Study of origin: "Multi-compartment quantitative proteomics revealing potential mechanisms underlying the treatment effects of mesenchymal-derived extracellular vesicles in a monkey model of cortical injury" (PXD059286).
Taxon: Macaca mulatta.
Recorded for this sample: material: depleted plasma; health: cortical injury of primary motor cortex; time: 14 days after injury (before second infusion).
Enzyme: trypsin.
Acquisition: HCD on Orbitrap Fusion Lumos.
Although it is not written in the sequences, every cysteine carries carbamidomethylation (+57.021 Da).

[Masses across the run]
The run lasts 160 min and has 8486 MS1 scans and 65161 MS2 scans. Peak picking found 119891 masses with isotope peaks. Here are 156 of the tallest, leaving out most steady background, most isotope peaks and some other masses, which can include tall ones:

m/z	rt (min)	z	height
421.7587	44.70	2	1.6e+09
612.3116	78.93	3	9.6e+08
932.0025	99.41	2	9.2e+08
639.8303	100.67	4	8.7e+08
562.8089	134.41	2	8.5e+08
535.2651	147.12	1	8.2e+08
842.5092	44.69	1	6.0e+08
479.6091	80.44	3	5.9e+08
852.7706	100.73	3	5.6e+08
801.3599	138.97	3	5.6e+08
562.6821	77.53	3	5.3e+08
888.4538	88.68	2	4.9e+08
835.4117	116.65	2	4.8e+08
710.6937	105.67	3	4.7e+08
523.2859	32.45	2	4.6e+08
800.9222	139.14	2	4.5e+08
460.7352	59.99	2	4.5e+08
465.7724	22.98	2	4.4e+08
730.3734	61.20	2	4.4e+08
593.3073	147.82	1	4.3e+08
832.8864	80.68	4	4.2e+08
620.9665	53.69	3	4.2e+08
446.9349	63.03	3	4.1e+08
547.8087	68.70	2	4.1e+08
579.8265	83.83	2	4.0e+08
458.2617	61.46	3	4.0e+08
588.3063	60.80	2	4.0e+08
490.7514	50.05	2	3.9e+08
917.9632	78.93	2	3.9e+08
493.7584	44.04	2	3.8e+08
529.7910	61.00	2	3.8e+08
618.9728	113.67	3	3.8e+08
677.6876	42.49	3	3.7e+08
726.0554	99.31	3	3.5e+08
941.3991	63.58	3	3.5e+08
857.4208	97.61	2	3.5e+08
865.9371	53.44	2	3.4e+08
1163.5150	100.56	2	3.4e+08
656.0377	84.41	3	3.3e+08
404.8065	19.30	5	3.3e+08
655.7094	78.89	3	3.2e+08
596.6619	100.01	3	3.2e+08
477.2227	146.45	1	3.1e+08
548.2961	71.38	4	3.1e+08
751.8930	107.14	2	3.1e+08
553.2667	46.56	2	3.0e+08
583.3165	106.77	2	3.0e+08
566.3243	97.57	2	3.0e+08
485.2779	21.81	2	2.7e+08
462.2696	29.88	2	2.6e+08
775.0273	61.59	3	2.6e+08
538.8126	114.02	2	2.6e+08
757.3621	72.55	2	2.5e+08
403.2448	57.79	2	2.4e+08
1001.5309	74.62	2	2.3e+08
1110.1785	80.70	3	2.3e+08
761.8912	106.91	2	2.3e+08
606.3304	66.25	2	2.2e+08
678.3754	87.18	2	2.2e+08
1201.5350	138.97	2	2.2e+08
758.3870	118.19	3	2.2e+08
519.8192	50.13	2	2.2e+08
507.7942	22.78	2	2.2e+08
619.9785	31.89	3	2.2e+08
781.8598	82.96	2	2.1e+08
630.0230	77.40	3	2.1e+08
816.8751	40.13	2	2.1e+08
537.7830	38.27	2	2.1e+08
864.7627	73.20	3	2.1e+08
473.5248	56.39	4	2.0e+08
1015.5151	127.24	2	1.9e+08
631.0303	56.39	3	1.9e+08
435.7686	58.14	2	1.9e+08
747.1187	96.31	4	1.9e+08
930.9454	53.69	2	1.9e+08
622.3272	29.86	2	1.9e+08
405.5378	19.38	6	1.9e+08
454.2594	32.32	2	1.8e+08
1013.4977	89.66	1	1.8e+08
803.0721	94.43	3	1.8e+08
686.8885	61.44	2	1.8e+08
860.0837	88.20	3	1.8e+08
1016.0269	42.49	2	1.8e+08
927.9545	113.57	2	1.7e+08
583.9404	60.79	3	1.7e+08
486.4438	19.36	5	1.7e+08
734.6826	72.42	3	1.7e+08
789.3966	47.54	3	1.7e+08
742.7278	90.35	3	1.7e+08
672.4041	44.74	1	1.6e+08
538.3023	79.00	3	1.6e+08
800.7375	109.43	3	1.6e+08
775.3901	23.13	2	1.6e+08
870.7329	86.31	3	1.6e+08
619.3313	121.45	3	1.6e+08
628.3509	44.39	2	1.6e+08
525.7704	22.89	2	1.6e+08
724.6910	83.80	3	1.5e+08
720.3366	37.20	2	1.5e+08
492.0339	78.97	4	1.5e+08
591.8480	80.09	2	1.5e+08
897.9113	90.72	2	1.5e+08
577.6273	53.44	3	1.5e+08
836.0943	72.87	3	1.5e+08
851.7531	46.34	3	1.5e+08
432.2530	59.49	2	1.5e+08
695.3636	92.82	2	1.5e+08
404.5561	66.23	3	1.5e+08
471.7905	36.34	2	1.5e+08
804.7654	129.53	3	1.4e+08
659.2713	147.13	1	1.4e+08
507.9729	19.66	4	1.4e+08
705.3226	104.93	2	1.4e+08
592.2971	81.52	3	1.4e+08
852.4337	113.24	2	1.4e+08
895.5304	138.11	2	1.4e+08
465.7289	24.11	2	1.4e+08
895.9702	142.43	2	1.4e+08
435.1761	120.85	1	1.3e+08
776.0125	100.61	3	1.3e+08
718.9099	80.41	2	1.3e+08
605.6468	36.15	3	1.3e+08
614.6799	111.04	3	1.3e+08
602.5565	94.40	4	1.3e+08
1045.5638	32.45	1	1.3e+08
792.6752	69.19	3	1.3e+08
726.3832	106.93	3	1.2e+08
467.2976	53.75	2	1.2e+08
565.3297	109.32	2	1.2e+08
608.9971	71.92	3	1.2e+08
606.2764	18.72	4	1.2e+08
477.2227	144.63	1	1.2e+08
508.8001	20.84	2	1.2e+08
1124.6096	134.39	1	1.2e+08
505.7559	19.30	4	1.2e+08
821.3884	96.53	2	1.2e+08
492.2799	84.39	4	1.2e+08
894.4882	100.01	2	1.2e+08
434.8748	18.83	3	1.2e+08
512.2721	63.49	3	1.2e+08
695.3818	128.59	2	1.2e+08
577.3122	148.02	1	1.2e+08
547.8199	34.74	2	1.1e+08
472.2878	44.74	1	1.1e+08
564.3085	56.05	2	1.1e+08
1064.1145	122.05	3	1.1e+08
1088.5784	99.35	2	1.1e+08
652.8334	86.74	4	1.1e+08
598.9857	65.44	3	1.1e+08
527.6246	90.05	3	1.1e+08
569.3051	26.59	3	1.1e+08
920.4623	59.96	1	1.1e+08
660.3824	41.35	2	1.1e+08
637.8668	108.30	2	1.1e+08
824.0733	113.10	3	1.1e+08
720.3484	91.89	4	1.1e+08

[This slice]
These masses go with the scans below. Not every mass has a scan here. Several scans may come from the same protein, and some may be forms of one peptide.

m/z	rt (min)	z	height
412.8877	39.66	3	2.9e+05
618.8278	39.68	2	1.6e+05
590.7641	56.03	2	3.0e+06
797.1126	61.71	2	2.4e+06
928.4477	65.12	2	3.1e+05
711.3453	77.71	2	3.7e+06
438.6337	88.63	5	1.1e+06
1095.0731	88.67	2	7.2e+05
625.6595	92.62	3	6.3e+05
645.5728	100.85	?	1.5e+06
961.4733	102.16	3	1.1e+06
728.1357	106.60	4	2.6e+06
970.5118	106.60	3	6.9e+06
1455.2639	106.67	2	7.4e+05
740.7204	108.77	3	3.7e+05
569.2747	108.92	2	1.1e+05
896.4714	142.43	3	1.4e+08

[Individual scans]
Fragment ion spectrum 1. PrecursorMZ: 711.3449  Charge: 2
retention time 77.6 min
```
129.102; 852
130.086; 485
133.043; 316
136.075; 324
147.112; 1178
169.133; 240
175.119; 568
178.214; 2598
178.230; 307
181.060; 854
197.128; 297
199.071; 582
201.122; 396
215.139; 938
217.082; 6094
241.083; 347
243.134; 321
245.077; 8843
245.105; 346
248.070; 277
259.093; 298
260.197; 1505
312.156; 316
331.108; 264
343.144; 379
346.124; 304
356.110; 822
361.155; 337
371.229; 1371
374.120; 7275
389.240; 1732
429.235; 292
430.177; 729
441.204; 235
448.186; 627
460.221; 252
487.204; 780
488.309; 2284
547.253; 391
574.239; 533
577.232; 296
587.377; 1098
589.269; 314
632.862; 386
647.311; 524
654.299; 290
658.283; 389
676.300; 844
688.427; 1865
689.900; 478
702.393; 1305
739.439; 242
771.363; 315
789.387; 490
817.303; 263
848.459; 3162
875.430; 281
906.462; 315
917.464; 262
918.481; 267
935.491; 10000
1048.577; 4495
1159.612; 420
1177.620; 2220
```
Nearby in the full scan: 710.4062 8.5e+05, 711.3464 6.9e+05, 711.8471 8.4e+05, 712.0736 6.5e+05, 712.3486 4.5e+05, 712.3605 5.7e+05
Proposed sequence: DEELSCTVVELK - firm, 99%
Source protein: Serpin family A member 3 (SERPINA3, F6SL92)
Annotation: [(129.102, "y1-H2O"), (130.086, "y1-NH3"), (133.043, "C(cam) immonium"), (147.112, "y1"), (201.122, "internal LS"), (215.139, "internal EL-CO"), (217.082, "a2"), (241.083, "internal EE-H2O"), (243.134, "internal EL"), (245.077, "b2"), (248.070, "internal SC"), (259.093, "internal EE"), (260.197, "y2"), (343.144, "internal LSC-H2O"), (346.124, "a3"), (356.110, "b3-H2O"), (361.155, "internal LSC"), (371.229, "y3-H2O"), (374.120, "b3"), (389.240, "y3"), (429.235, "internal TVVE"), (448.186, "internal SCTV"), (460.221, "internal CTVV"), (487.204, "b4"), (488.309, "y4"), (574.239, "b5"), (587.377, "y5"), (688.427, "y6"), (817.303, "b7-H2O"), (848.459, "y7"), (917.464, "y8-H2O"), (935.491, "y8"), (1048.577, "y9"), (1159.612, "y10-H2O"), (1177.620, "y10")]

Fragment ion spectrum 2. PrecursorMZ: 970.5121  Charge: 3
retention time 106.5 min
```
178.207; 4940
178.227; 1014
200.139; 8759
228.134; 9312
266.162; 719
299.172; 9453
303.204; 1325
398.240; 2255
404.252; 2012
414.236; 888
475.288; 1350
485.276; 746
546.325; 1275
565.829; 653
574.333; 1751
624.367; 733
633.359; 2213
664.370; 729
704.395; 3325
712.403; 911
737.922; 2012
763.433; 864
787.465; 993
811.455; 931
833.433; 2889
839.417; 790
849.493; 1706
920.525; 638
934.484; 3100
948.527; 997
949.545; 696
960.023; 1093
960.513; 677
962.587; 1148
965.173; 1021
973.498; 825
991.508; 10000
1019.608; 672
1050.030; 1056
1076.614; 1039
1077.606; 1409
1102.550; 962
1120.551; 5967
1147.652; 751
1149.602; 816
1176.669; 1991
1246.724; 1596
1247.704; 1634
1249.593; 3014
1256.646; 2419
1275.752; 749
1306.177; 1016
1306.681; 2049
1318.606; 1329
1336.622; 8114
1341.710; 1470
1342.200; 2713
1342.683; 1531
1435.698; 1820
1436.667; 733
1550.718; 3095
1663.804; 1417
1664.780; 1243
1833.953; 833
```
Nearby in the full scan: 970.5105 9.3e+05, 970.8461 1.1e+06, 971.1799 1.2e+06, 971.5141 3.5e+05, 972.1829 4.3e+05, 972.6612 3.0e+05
Proposed sequence: NLAVSQVVHKAVLDVSEEGTEASAATGVK - firm, 99%
Source protein: Serpin family A member 3 (SERPINA3, F6SL92)
Annotation: [(200.139, "a2"), (228.134, "b2"), (266.162, "internal HK"), (299.172, "b3"), (303.204, "y3"), (398.240, "b4"), (404.252, "y4"), (414.236, "internal VSQV"), (475.288, "y5"), (485.276, "b5"), (546.325, "y6"), (565.829, "b11-NH3^2"), (574.333, "b11^2"), (633.359, "y7"), (704.395, "y8"), (712.403, "b7"), (737.922, "b14^2"), (787.465, "b15^2"), (811.455, "b8"), (833.433, "y9"), (934.484, "y10"), (948.527, "b9"), (960.023, "b18^2"), (973.498, "y11-H2O"), (991.508, "y11"), (1050.030, "y21^2"), (1076.614, "b10"), (1102.550, "y12-H2O"), (1120.551, "y12"), (1147.652, "b11"), (1246.724, "b12"), (1249.593, "y13"), (1256.646, "y25^2"), (1306.177, "y26^2"), (1306.681, "y26^2+i"), (1318.606, "y14-H2O"), (1336.622, "y14"), (1341.710, "y27^2"), (1342.200, "y27^2+i"), (1435.698, "y15"), (1550.718, "y16"), (1663.804, "y17")]

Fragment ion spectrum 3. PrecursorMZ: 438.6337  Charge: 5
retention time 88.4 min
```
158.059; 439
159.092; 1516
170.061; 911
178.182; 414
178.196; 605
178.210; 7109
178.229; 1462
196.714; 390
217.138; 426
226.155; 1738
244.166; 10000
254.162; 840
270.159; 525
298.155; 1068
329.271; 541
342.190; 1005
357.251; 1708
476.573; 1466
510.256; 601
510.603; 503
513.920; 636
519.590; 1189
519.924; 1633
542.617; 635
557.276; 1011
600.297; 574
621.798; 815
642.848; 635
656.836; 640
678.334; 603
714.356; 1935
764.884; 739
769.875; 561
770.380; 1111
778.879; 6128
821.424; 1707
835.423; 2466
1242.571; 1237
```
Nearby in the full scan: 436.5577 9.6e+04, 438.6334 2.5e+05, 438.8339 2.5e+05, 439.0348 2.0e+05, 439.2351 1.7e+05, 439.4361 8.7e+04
Proposed sequence: WKDSLEFRHIDELYLPK - good, 90%
Source protein: Serpin family A member 3 (SERPINA3, F6SL92)
Annotation: [(159.092, "W immonium"), (226.155, "y2-H2O"), (244.166, "y2"), (298.155, "b2-NH3"), (357.251, "y3"), (476.573, "b11^3"), (519.590, "b12^3"), (519.924, "b12^3+i"), (557.276, "b13^3"), (600.297, "b9^2"), (656.836, "b10^2"), (714.356, "b11^2"), (769.875, "b12-H2O^2"), (770.380, "b12-NH3^2"), (778.879, "b12^2"), (835.423, "b13^2")]

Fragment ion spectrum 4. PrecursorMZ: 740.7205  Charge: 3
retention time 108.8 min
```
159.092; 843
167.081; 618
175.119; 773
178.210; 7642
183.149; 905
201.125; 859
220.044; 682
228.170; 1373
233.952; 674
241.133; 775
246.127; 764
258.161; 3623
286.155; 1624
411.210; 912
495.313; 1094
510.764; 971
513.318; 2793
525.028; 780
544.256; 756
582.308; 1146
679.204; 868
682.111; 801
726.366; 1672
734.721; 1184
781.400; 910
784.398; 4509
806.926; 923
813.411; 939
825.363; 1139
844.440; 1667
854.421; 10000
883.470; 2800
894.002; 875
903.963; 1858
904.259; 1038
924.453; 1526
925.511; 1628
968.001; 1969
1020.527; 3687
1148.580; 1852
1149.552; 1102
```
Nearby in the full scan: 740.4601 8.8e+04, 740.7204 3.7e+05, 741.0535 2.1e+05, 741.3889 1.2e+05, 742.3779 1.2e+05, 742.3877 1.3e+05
Proposed sequence: WVKVPMMSLQHVTTPYFR - firm, 99%
Source protein: Serpin family A member 3 (SERPINA3, F6SL92)
Annotation: [(159.092, "W immonium"), (175.119, "y1"), (201.125, "internal SL"), (228.170, "internal VK"), (258.161, "a2"), (286.155, "b2"), (495.313, "b4-H2O"), (510.764, "y8^2"), (513.318, "b4"), (582.308, "y4"), (734.721, "precursor-H2O^3"), (784.398, "y6"), (854.421, "y14^2"), (883.470, "y7"), (903.963, "y15^2"), (968.001, "y16^2"), (1020.527, "y8"), (1148.580, "y9")]

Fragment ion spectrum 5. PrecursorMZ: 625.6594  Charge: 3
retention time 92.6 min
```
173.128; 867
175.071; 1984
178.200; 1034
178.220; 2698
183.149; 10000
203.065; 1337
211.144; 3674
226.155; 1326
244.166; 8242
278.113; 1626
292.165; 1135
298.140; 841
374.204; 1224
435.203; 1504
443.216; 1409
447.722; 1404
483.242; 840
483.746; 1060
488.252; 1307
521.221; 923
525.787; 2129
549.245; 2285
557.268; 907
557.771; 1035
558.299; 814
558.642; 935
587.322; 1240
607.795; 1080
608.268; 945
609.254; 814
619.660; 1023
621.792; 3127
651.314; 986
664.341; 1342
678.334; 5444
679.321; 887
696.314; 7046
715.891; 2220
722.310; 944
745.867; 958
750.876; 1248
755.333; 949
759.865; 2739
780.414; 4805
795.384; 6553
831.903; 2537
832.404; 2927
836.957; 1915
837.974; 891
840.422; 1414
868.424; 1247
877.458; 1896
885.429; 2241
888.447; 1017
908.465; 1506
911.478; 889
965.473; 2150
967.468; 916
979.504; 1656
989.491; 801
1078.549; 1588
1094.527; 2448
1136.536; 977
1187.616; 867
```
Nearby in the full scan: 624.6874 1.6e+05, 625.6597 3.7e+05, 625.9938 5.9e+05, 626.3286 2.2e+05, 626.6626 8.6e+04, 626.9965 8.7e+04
Relative to scan 3, the neutral mass is about 314.18 Da lighter. The peaks in common include that scan's y2. Moved by the same mass, divided by the ion's charge: that scan's b9^2 to 443.216 (b7^2 here), b11^2 to 557.268 (b9^2 here), b12^2 to 621.792 (b10^2 here), b13^2 to 678.334 (b11^2 here).
Proposed sequence: DSLEFRHIDELYLPK - firm, 99%
Source protein: Serpin family A member 3 (SERPINA3, F6SL92)
Annotation: [(175.071, "a2"), (203.065, "b2"), (226.155, "y2-H2O"), (244.166, "y2"), (298.140, "b3-H2O"), (374.204, "internal YLP"), (443.216, "b7^2"), (521.221, "internal DELY"), (557.268, "b9^2"), (557.771, "b9^2+i"), (587.322, "y14^3"), (619.660, "precursor-H2O^3"), (621.792, "b10^2"), (678.334, "b11^2"), (715.891, "y11^2"), (759.865, "b12^2"), (780.414, "y12^2"), (836.957, "y13^2"), (877.458, "y7"), (885.429, "b7")]

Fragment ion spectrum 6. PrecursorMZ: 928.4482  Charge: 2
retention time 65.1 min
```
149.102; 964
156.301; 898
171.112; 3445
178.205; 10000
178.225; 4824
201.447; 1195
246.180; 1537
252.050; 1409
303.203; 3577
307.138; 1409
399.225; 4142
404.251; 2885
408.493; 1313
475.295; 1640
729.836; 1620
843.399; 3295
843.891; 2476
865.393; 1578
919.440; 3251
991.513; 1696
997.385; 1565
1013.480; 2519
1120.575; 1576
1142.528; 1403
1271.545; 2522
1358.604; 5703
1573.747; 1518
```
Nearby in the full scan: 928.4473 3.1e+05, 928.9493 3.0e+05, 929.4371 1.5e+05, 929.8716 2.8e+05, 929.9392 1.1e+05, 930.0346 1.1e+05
Compared with scan 2, the neutral mass is about 1053.63 Da lighter. Shared peaks include scan 2's y3, y4 and y5.
Proposed sequence: AVLDVSEEGTEASAATGVK with a sodium ion in place of a proton (+21.982 Da) (unlocalised) - good, 90%
Source protein: Serpin family A member 3 (SERPINA3, F6SL92)
Annotation: [(171.112, "b2"), (246.180, "y2"), (303.203, "y3"), (399.225, "b4"), (404.251, "y4"), (475.295, "y5"), (843.399, "b8"), (919.440, "precursor-H2O^2"), (1013.480, "y11"), (1142.528, "y12"), (1358.604, "y14")]

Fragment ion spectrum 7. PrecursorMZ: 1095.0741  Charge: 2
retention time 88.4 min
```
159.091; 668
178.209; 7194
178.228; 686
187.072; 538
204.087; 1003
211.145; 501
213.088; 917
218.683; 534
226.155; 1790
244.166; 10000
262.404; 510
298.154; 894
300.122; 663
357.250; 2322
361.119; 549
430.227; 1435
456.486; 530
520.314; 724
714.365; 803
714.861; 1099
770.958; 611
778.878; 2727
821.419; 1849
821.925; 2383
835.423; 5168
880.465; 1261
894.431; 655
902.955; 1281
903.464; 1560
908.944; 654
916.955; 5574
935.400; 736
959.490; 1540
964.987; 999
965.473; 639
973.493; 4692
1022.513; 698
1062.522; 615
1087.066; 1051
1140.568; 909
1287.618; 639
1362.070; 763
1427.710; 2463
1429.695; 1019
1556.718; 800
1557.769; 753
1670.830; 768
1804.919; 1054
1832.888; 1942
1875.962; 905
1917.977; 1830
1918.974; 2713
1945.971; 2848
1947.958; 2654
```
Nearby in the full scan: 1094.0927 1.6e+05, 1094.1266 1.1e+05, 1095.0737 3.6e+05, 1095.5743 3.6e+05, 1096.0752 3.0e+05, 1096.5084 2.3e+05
The same neutral mass as scan 3, at another charge and at about the same time. The peaks in common include that scan's b11^2, b12^2, b13^2, y2 and y3.
Proposed sequence: WKDSLEFRHIDELYLPK - good, 90%
Source protein: Serpin family A member 3 (SERPINA3, F6SL92)
Annotation: [(159.091, "W immonium"), (211.145, "internal LP"), (226.155, "y2-H2O"), (244.166, "y2"), (298.154, "b2-NH3"), (357.250, "y3"), (520.314, "y4"), (714.365, "b11^2"), (714.861, "b11^2+i"), (778.878, "b12^2"), (835.423, "b13^2"), (880.465, "y14^2"), (916.955, "b14^2"), (964.987, "b15-NH3^2"), (973.493, "b15^2"), (1062.522, "b8"), (1427.710, "b11"), (1832.888, "b14"), (1917.977, "a15"), (1918.974, "a15+i"), (1945.971, "b15")]

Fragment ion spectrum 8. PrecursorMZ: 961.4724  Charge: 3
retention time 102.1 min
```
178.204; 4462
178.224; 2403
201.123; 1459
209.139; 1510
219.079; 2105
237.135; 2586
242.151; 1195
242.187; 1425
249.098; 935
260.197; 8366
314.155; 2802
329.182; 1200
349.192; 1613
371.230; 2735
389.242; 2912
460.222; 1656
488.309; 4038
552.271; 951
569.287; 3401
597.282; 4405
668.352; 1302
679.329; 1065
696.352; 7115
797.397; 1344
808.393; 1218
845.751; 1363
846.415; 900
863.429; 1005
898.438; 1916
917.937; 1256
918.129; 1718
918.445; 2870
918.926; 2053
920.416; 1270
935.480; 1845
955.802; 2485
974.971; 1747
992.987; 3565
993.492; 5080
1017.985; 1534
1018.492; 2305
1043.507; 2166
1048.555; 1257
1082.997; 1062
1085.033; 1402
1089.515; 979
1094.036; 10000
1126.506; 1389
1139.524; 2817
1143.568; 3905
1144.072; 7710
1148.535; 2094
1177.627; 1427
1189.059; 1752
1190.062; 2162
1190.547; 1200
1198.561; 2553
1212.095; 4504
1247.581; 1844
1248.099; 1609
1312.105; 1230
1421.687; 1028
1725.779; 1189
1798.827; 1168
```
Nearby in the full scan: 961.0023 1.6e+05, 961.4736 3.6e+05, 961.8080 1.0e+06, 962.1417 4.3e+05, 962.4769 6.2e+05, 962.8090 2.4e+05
Against scan 1, this peptide measures about 1460.72 Da heavier. Shared peaks include that scan's y2, y3, y4, y8, y9 and y10.
Proposed sequence: MSLQHVTTPYFRDEELSCTVVELK - firm, 99%
Source protein: Serpin family A member 3 (SERPINA3, F6SL92)
Annotation: [(201.123, "internal SL"), (209.139, "internal HV-CO"), (219.079, "b2"), (237.135, "internal HV"), (242.151, "internal LQ"), (242.187, "y2-H2O"), (260.197, "y2"), (314.155, "b3-H2O"), (329.182, "internal SLQ"), (371.230, "y3-H2O"), (389.242, "y3"), (460.222, "b4"), (488.309, "y4"), (569.287, "a5"), (597.282, "b5"), (668.352, "a6"), (679.329, "b6-NH3"), (696.352, "b6"), (797.397, "b7"), (898.438, "b8"), (917.937, "b15^2"), (918.445, "y8-NH3"), (935.480, "y8"), (955.802, "precursor-NH3^3"), (992.987, "y16^2"), (993.492, "y16^2+i"), (1017.985, "b17^2"), (1018.492, "b17^2+i"), (1043.507, "y17^2"), (1048.555, "y9"), (1085.033, "y18-H2O^2"), (1094.036, "y18^2"), (1139.524, "b19-H2O^2"), (1143.568, "y19^2"), (1144.072, "y19^2+i"), (1148.535, "b19^2"), (1177.627, "y10"), (1189.059, "b20-H2O^2"), (1212.095, "y20^2"), (1247.581, "b21^2"), (1312.105, "b22^2"), (1421.687, "y12")]

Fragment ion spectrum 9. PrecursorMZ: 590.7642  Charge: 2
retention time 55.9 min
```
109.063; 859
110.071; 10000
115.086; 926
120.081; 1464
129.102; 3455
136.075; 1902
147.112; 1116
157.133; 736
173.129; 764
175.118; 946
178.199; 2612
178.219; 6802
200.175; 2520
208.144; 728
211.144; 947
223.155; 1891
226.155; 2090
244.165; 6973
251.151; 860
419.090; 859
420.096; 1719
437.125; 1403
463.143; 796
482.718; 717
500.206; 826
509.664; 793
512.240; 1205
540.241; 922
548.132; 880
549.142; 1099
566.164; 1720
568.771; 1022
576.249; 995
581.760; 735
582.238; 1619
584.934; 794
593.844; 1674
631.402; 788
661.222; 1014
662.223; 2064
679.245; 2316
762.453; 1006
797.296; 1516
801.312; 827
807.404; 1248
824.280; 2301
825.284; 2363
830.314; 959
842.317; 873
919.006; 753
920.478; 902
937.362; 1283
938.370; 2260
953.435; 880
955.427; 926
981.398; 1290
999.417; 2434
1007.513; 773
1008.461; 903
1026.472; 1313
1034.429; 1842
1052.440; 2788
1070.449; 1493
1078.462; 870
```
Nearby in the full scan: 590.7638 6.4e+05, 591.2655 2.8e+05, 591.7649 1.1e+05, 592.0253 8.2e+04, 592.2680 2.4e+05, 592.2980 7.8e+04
Compared with scan 7, this peptide measures about 1008.62 Da lighter. Recurring here: scan 7's y2. Moved by the same mass: that scan's b11 to 419.090 (b3 here), b14 to 824.280 (b6 here), b15 to 937.362 (b7 here).
Proposed sequence: HIDELYLPK, carrying an iron(III) ion in place of three protons (+52.911 Da) at an undetermined site - good, 90%
Source protein: Serpin family A member 3 (SERPINA3, F6SL92)
Annotation: [(110.071, "H immonium"), (129.102, "y1-H2O"), (136.075, "Y immonium"), (147.112, "y1"), (223.155, "a2"), (226.155, "y2-H2O"), (244.165, "y2"), (251.151, "b2"), (419.090, "b3"), (548.132, "b4"), (581.760, "precursor-H2O^2"), (661.222, "b5"), (762.453, "y6"), (824.280, "b6"), (825.284, "b6+i"), (937.362, "b7"), (1034.429, "b8")]

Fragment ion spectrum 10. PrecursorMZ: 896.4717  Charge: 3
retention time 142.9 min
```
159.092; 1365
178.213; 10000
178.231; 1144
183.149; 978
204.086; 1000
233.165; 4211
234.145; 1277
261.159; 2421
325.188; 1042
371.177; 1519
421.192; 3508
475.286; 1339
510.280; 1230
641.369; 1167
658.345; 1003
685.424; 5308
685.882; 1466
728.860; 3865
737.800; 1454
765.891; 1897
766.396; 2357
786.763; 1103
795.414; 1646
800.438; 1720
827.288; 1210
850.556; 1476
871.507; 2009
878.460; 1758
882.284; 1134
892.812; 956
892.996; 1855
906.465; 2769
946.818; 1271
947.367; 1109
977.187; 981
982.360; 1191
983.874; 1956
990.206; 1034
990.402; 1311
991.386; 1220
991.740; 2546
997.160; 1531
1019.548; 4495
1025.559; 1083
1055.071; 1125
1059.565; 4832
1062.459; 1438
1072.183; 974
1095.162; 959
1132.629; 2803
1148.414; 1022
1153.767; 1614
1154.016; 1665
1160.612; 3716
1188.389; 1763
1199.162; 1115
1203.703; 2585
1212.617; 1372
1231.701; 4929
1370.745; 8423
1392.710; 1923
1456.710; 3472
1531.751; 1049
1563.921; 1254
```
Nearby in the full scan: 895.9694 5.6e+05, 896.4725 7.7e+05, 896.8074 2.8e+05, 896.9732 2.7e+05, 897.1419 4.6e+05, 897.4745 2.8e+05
Proposed sequence: FNRPFLMIIVPM(ox)DTQNIFFISK - good, 90%
Source protein: Serpin family A member 3 (SERPINA3, F6SL92)
Annotation: [(234.145, "y2"), (510.280, "b8^2"), (641.369, "y5"), (728.860, "y12^2"), (906.465, "b7"), (1019.548, "b8"), (1132.629, "b9"), (1203.703, "a10"), (1212.617, "y10"), (1231.701, "b10"), (1392.710, "y12-CH4SO"), (1456.710, "y12")]
Likely interfering peptide: FICPLTGMWPINTLK (2+, m/z 895.97): b2 261.159, b3 421.192, y4 475.286, y6 685.424, y7 871.507, y9 1059.565, y10 1160.612, y12 1370.745, b13 1531.751

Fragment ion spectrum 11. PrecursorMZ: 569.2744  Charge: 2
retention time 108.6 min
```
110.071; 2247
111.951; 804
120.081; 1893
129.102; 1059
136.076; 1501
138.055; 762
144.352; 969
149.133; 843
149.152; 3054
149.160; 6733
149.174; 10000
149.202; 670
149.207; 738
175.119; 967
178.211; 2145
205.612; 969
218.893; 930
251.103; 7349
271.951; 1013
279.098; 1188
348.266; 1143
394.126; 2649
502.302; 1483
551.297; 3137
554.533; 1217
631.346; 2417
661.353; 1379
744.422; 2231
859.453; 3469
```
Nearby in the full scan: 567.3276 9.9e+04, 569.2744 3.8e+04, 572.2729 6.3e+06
Proposed sequence: DYDLEDVLR - firm, 99%
Source protein: Serpin family A member 3 (SERPINA3, F6SL92)
Annotation: [(136.076, "Y immonium"), (175.119, "y1"), (251.103, "a2"), (279.098, "b2"), (394.126, "b3"), (502.302, "y4"), (631.346, "y5"), (744.422, "y6"), (859.453, "y7")]

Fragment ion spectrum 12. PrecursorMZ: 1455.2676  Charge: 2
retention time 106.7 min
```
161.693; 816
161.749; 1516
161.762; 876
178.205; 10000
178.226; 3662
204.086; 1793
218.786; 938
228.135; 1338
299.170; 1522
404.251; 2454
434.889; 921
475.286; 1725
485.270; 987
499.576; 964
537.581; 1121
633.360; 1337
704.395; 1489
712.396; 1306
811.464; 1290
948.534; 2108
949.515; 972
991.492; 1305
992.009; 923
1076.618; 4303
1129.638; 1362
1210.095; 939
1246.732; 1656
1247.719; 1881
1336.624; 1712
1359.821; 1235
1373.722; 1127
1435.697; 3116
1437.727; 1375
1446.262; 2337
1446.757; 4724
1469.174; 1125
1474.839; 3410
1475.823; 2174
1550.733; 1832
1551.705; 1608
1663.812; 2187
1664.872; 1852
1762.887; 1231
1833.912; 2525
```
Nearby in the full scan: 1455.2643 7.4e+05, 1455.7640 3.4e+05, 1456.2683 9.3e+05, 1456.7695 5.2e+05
Same neutral mass as scan 2, in a different charge state and at about the same time. The peaks in common include that scan's y5, y7, y8, y11, y14, y15, y16 and y17.
Proposed sequence: NLAVSQVVHKAVLDVSEEGTEASAATGVK - firm, 99%
Source protein: Serpin family A member 3 (SERPINA3, F6SL92)
Annotation: [(228.135, "b2"), (299.170, "b3"), (404.251, "y4"), (475.286, "y5"), (485.270, "b5"), (633.360, "y7"), (704.395, "y8"), (712.396, "b7"), (811.464, "b8"), (948.534, "b9"), (991.492, "y11"), (1076.618, "b10"), (1129.638, "b11-H2O"), (1246.732, "b12"), (1336.624, "y14"), (1359.821, "b13"), (1373.722, "b28-NH3^2"), (1435.697, "y15"), (1446.262, "precursor-H2O^2"), (1446.757, "precursor-NH3^2"), (1474.839, "b14"), (1550.733, "y16"), (1663.812, "y17"), (1762.887, "y18"), (1833.912, "y19")]

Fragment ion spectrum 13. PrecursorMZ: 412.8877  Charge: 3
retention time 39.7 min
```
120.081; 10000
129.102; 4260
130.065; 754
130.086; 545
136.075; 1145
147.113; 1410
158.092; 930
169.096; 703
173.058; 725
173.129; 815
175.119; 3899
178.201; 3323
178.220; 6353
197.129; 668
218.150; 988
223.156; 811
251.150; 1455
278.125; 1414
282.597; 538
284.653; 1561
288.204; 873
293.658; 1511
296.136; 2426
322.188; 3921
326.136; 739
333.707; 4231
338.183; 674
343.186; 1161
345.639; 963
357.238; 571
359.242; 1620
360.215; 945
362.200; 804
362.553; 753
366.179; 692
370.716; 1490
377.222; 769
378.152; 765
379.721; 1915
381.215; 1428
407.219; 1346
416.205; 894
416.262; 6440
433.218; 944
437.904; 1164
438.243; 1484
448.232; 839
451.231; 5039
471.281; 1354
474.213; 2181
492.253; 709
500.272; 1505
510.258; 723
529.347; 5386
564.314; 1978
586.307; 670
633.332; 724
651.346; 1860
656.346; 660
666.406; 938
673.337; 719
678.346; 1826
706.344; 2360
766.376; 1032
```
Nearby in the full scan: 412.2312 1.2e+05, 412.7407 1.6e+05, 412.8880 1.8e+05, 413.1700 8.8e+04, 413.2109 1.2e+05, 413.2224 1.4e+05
Proposed sequence: RWKDSLEFR - firm, 99%
Source protein: Serpin family A member 3 (SERPINA3, F6SL92)
Annotation: [(120.081, "F immonium"), (158.092, "y1-NH3"), (175.119, "y1"), (284.653, "b4-H2O^2"), (293.658, "b4^2"), (322.188, "y2"), (343.186, "b2"), (433.218, "y3-H2O"), (451.231, "y3"), (471.281, "b3"), (564.314, "y4"), (586.307, "b4"), (633.332, "y5-H2O"), (651.346, "y5"), (673.337, "b5"), (766.376, "y6")]

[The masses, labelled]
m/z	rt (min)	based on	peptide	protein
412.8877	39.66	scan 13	RWKDSLEFR	SERPINA3
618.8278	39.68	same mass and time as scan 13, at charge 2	RWKDSLEFR	SERPINA3
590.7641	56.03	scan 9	HIDELYLPK + an iron(III) ion in place of three protons (+52.911 Da) (site open)	SERPINA3
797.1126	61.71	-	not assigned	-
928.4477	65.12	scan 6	AVLDVSEEGTEASAATGVK with a sodium ion in place of a proton (+21.982 Da) (unlocalised)	SERPINA3
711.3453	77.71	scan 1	DEELSCTVVELK	SERPINA3
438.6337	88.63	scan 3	WKDSLEFRHIDELYLPK	SERPINA3
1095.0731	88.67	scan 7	WKDSLEFRHIDELYLPK	SERPINA3
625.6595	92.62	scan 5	DSLEFRHIDELYLPK	SERPINA3
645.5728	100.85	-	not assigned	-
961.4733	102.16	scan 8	MSLQHVTTPYFRDEELSCTVVELK	SERPINA3
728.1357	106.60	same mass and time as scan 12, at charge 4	NLAVSQVVHKAVLDVSEEGTEASAATGVK	SERPINA3
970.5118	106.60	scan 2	NLAVSQVVHKAVLDVSEEGTEASAATGVK	SERPINA3
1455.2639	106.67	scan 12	NLAVSQVVHKAVLDVSEEGTEASAATGVK	SERPINA3
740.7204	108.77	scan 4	WVKVPMMSLQHVTTPYFR	SERPINA3
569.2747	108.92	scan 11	DYDLEDVLR	SERPINA3
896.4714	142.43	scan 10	FNRPFLMIIVPM(ox)DTQNIFFISK	SERPINA3

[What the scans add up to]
- Scans 1, 2, 3, 4, 5, 6, 7, 8, 9, 10, 11, 12 and 13: 11 peptides of Serpin family A member 3 (SERPINA3, F6SL92). These scans cover residues 238-267, 298-315, 321-329, 351-379 and 395-416 of its 423 residues.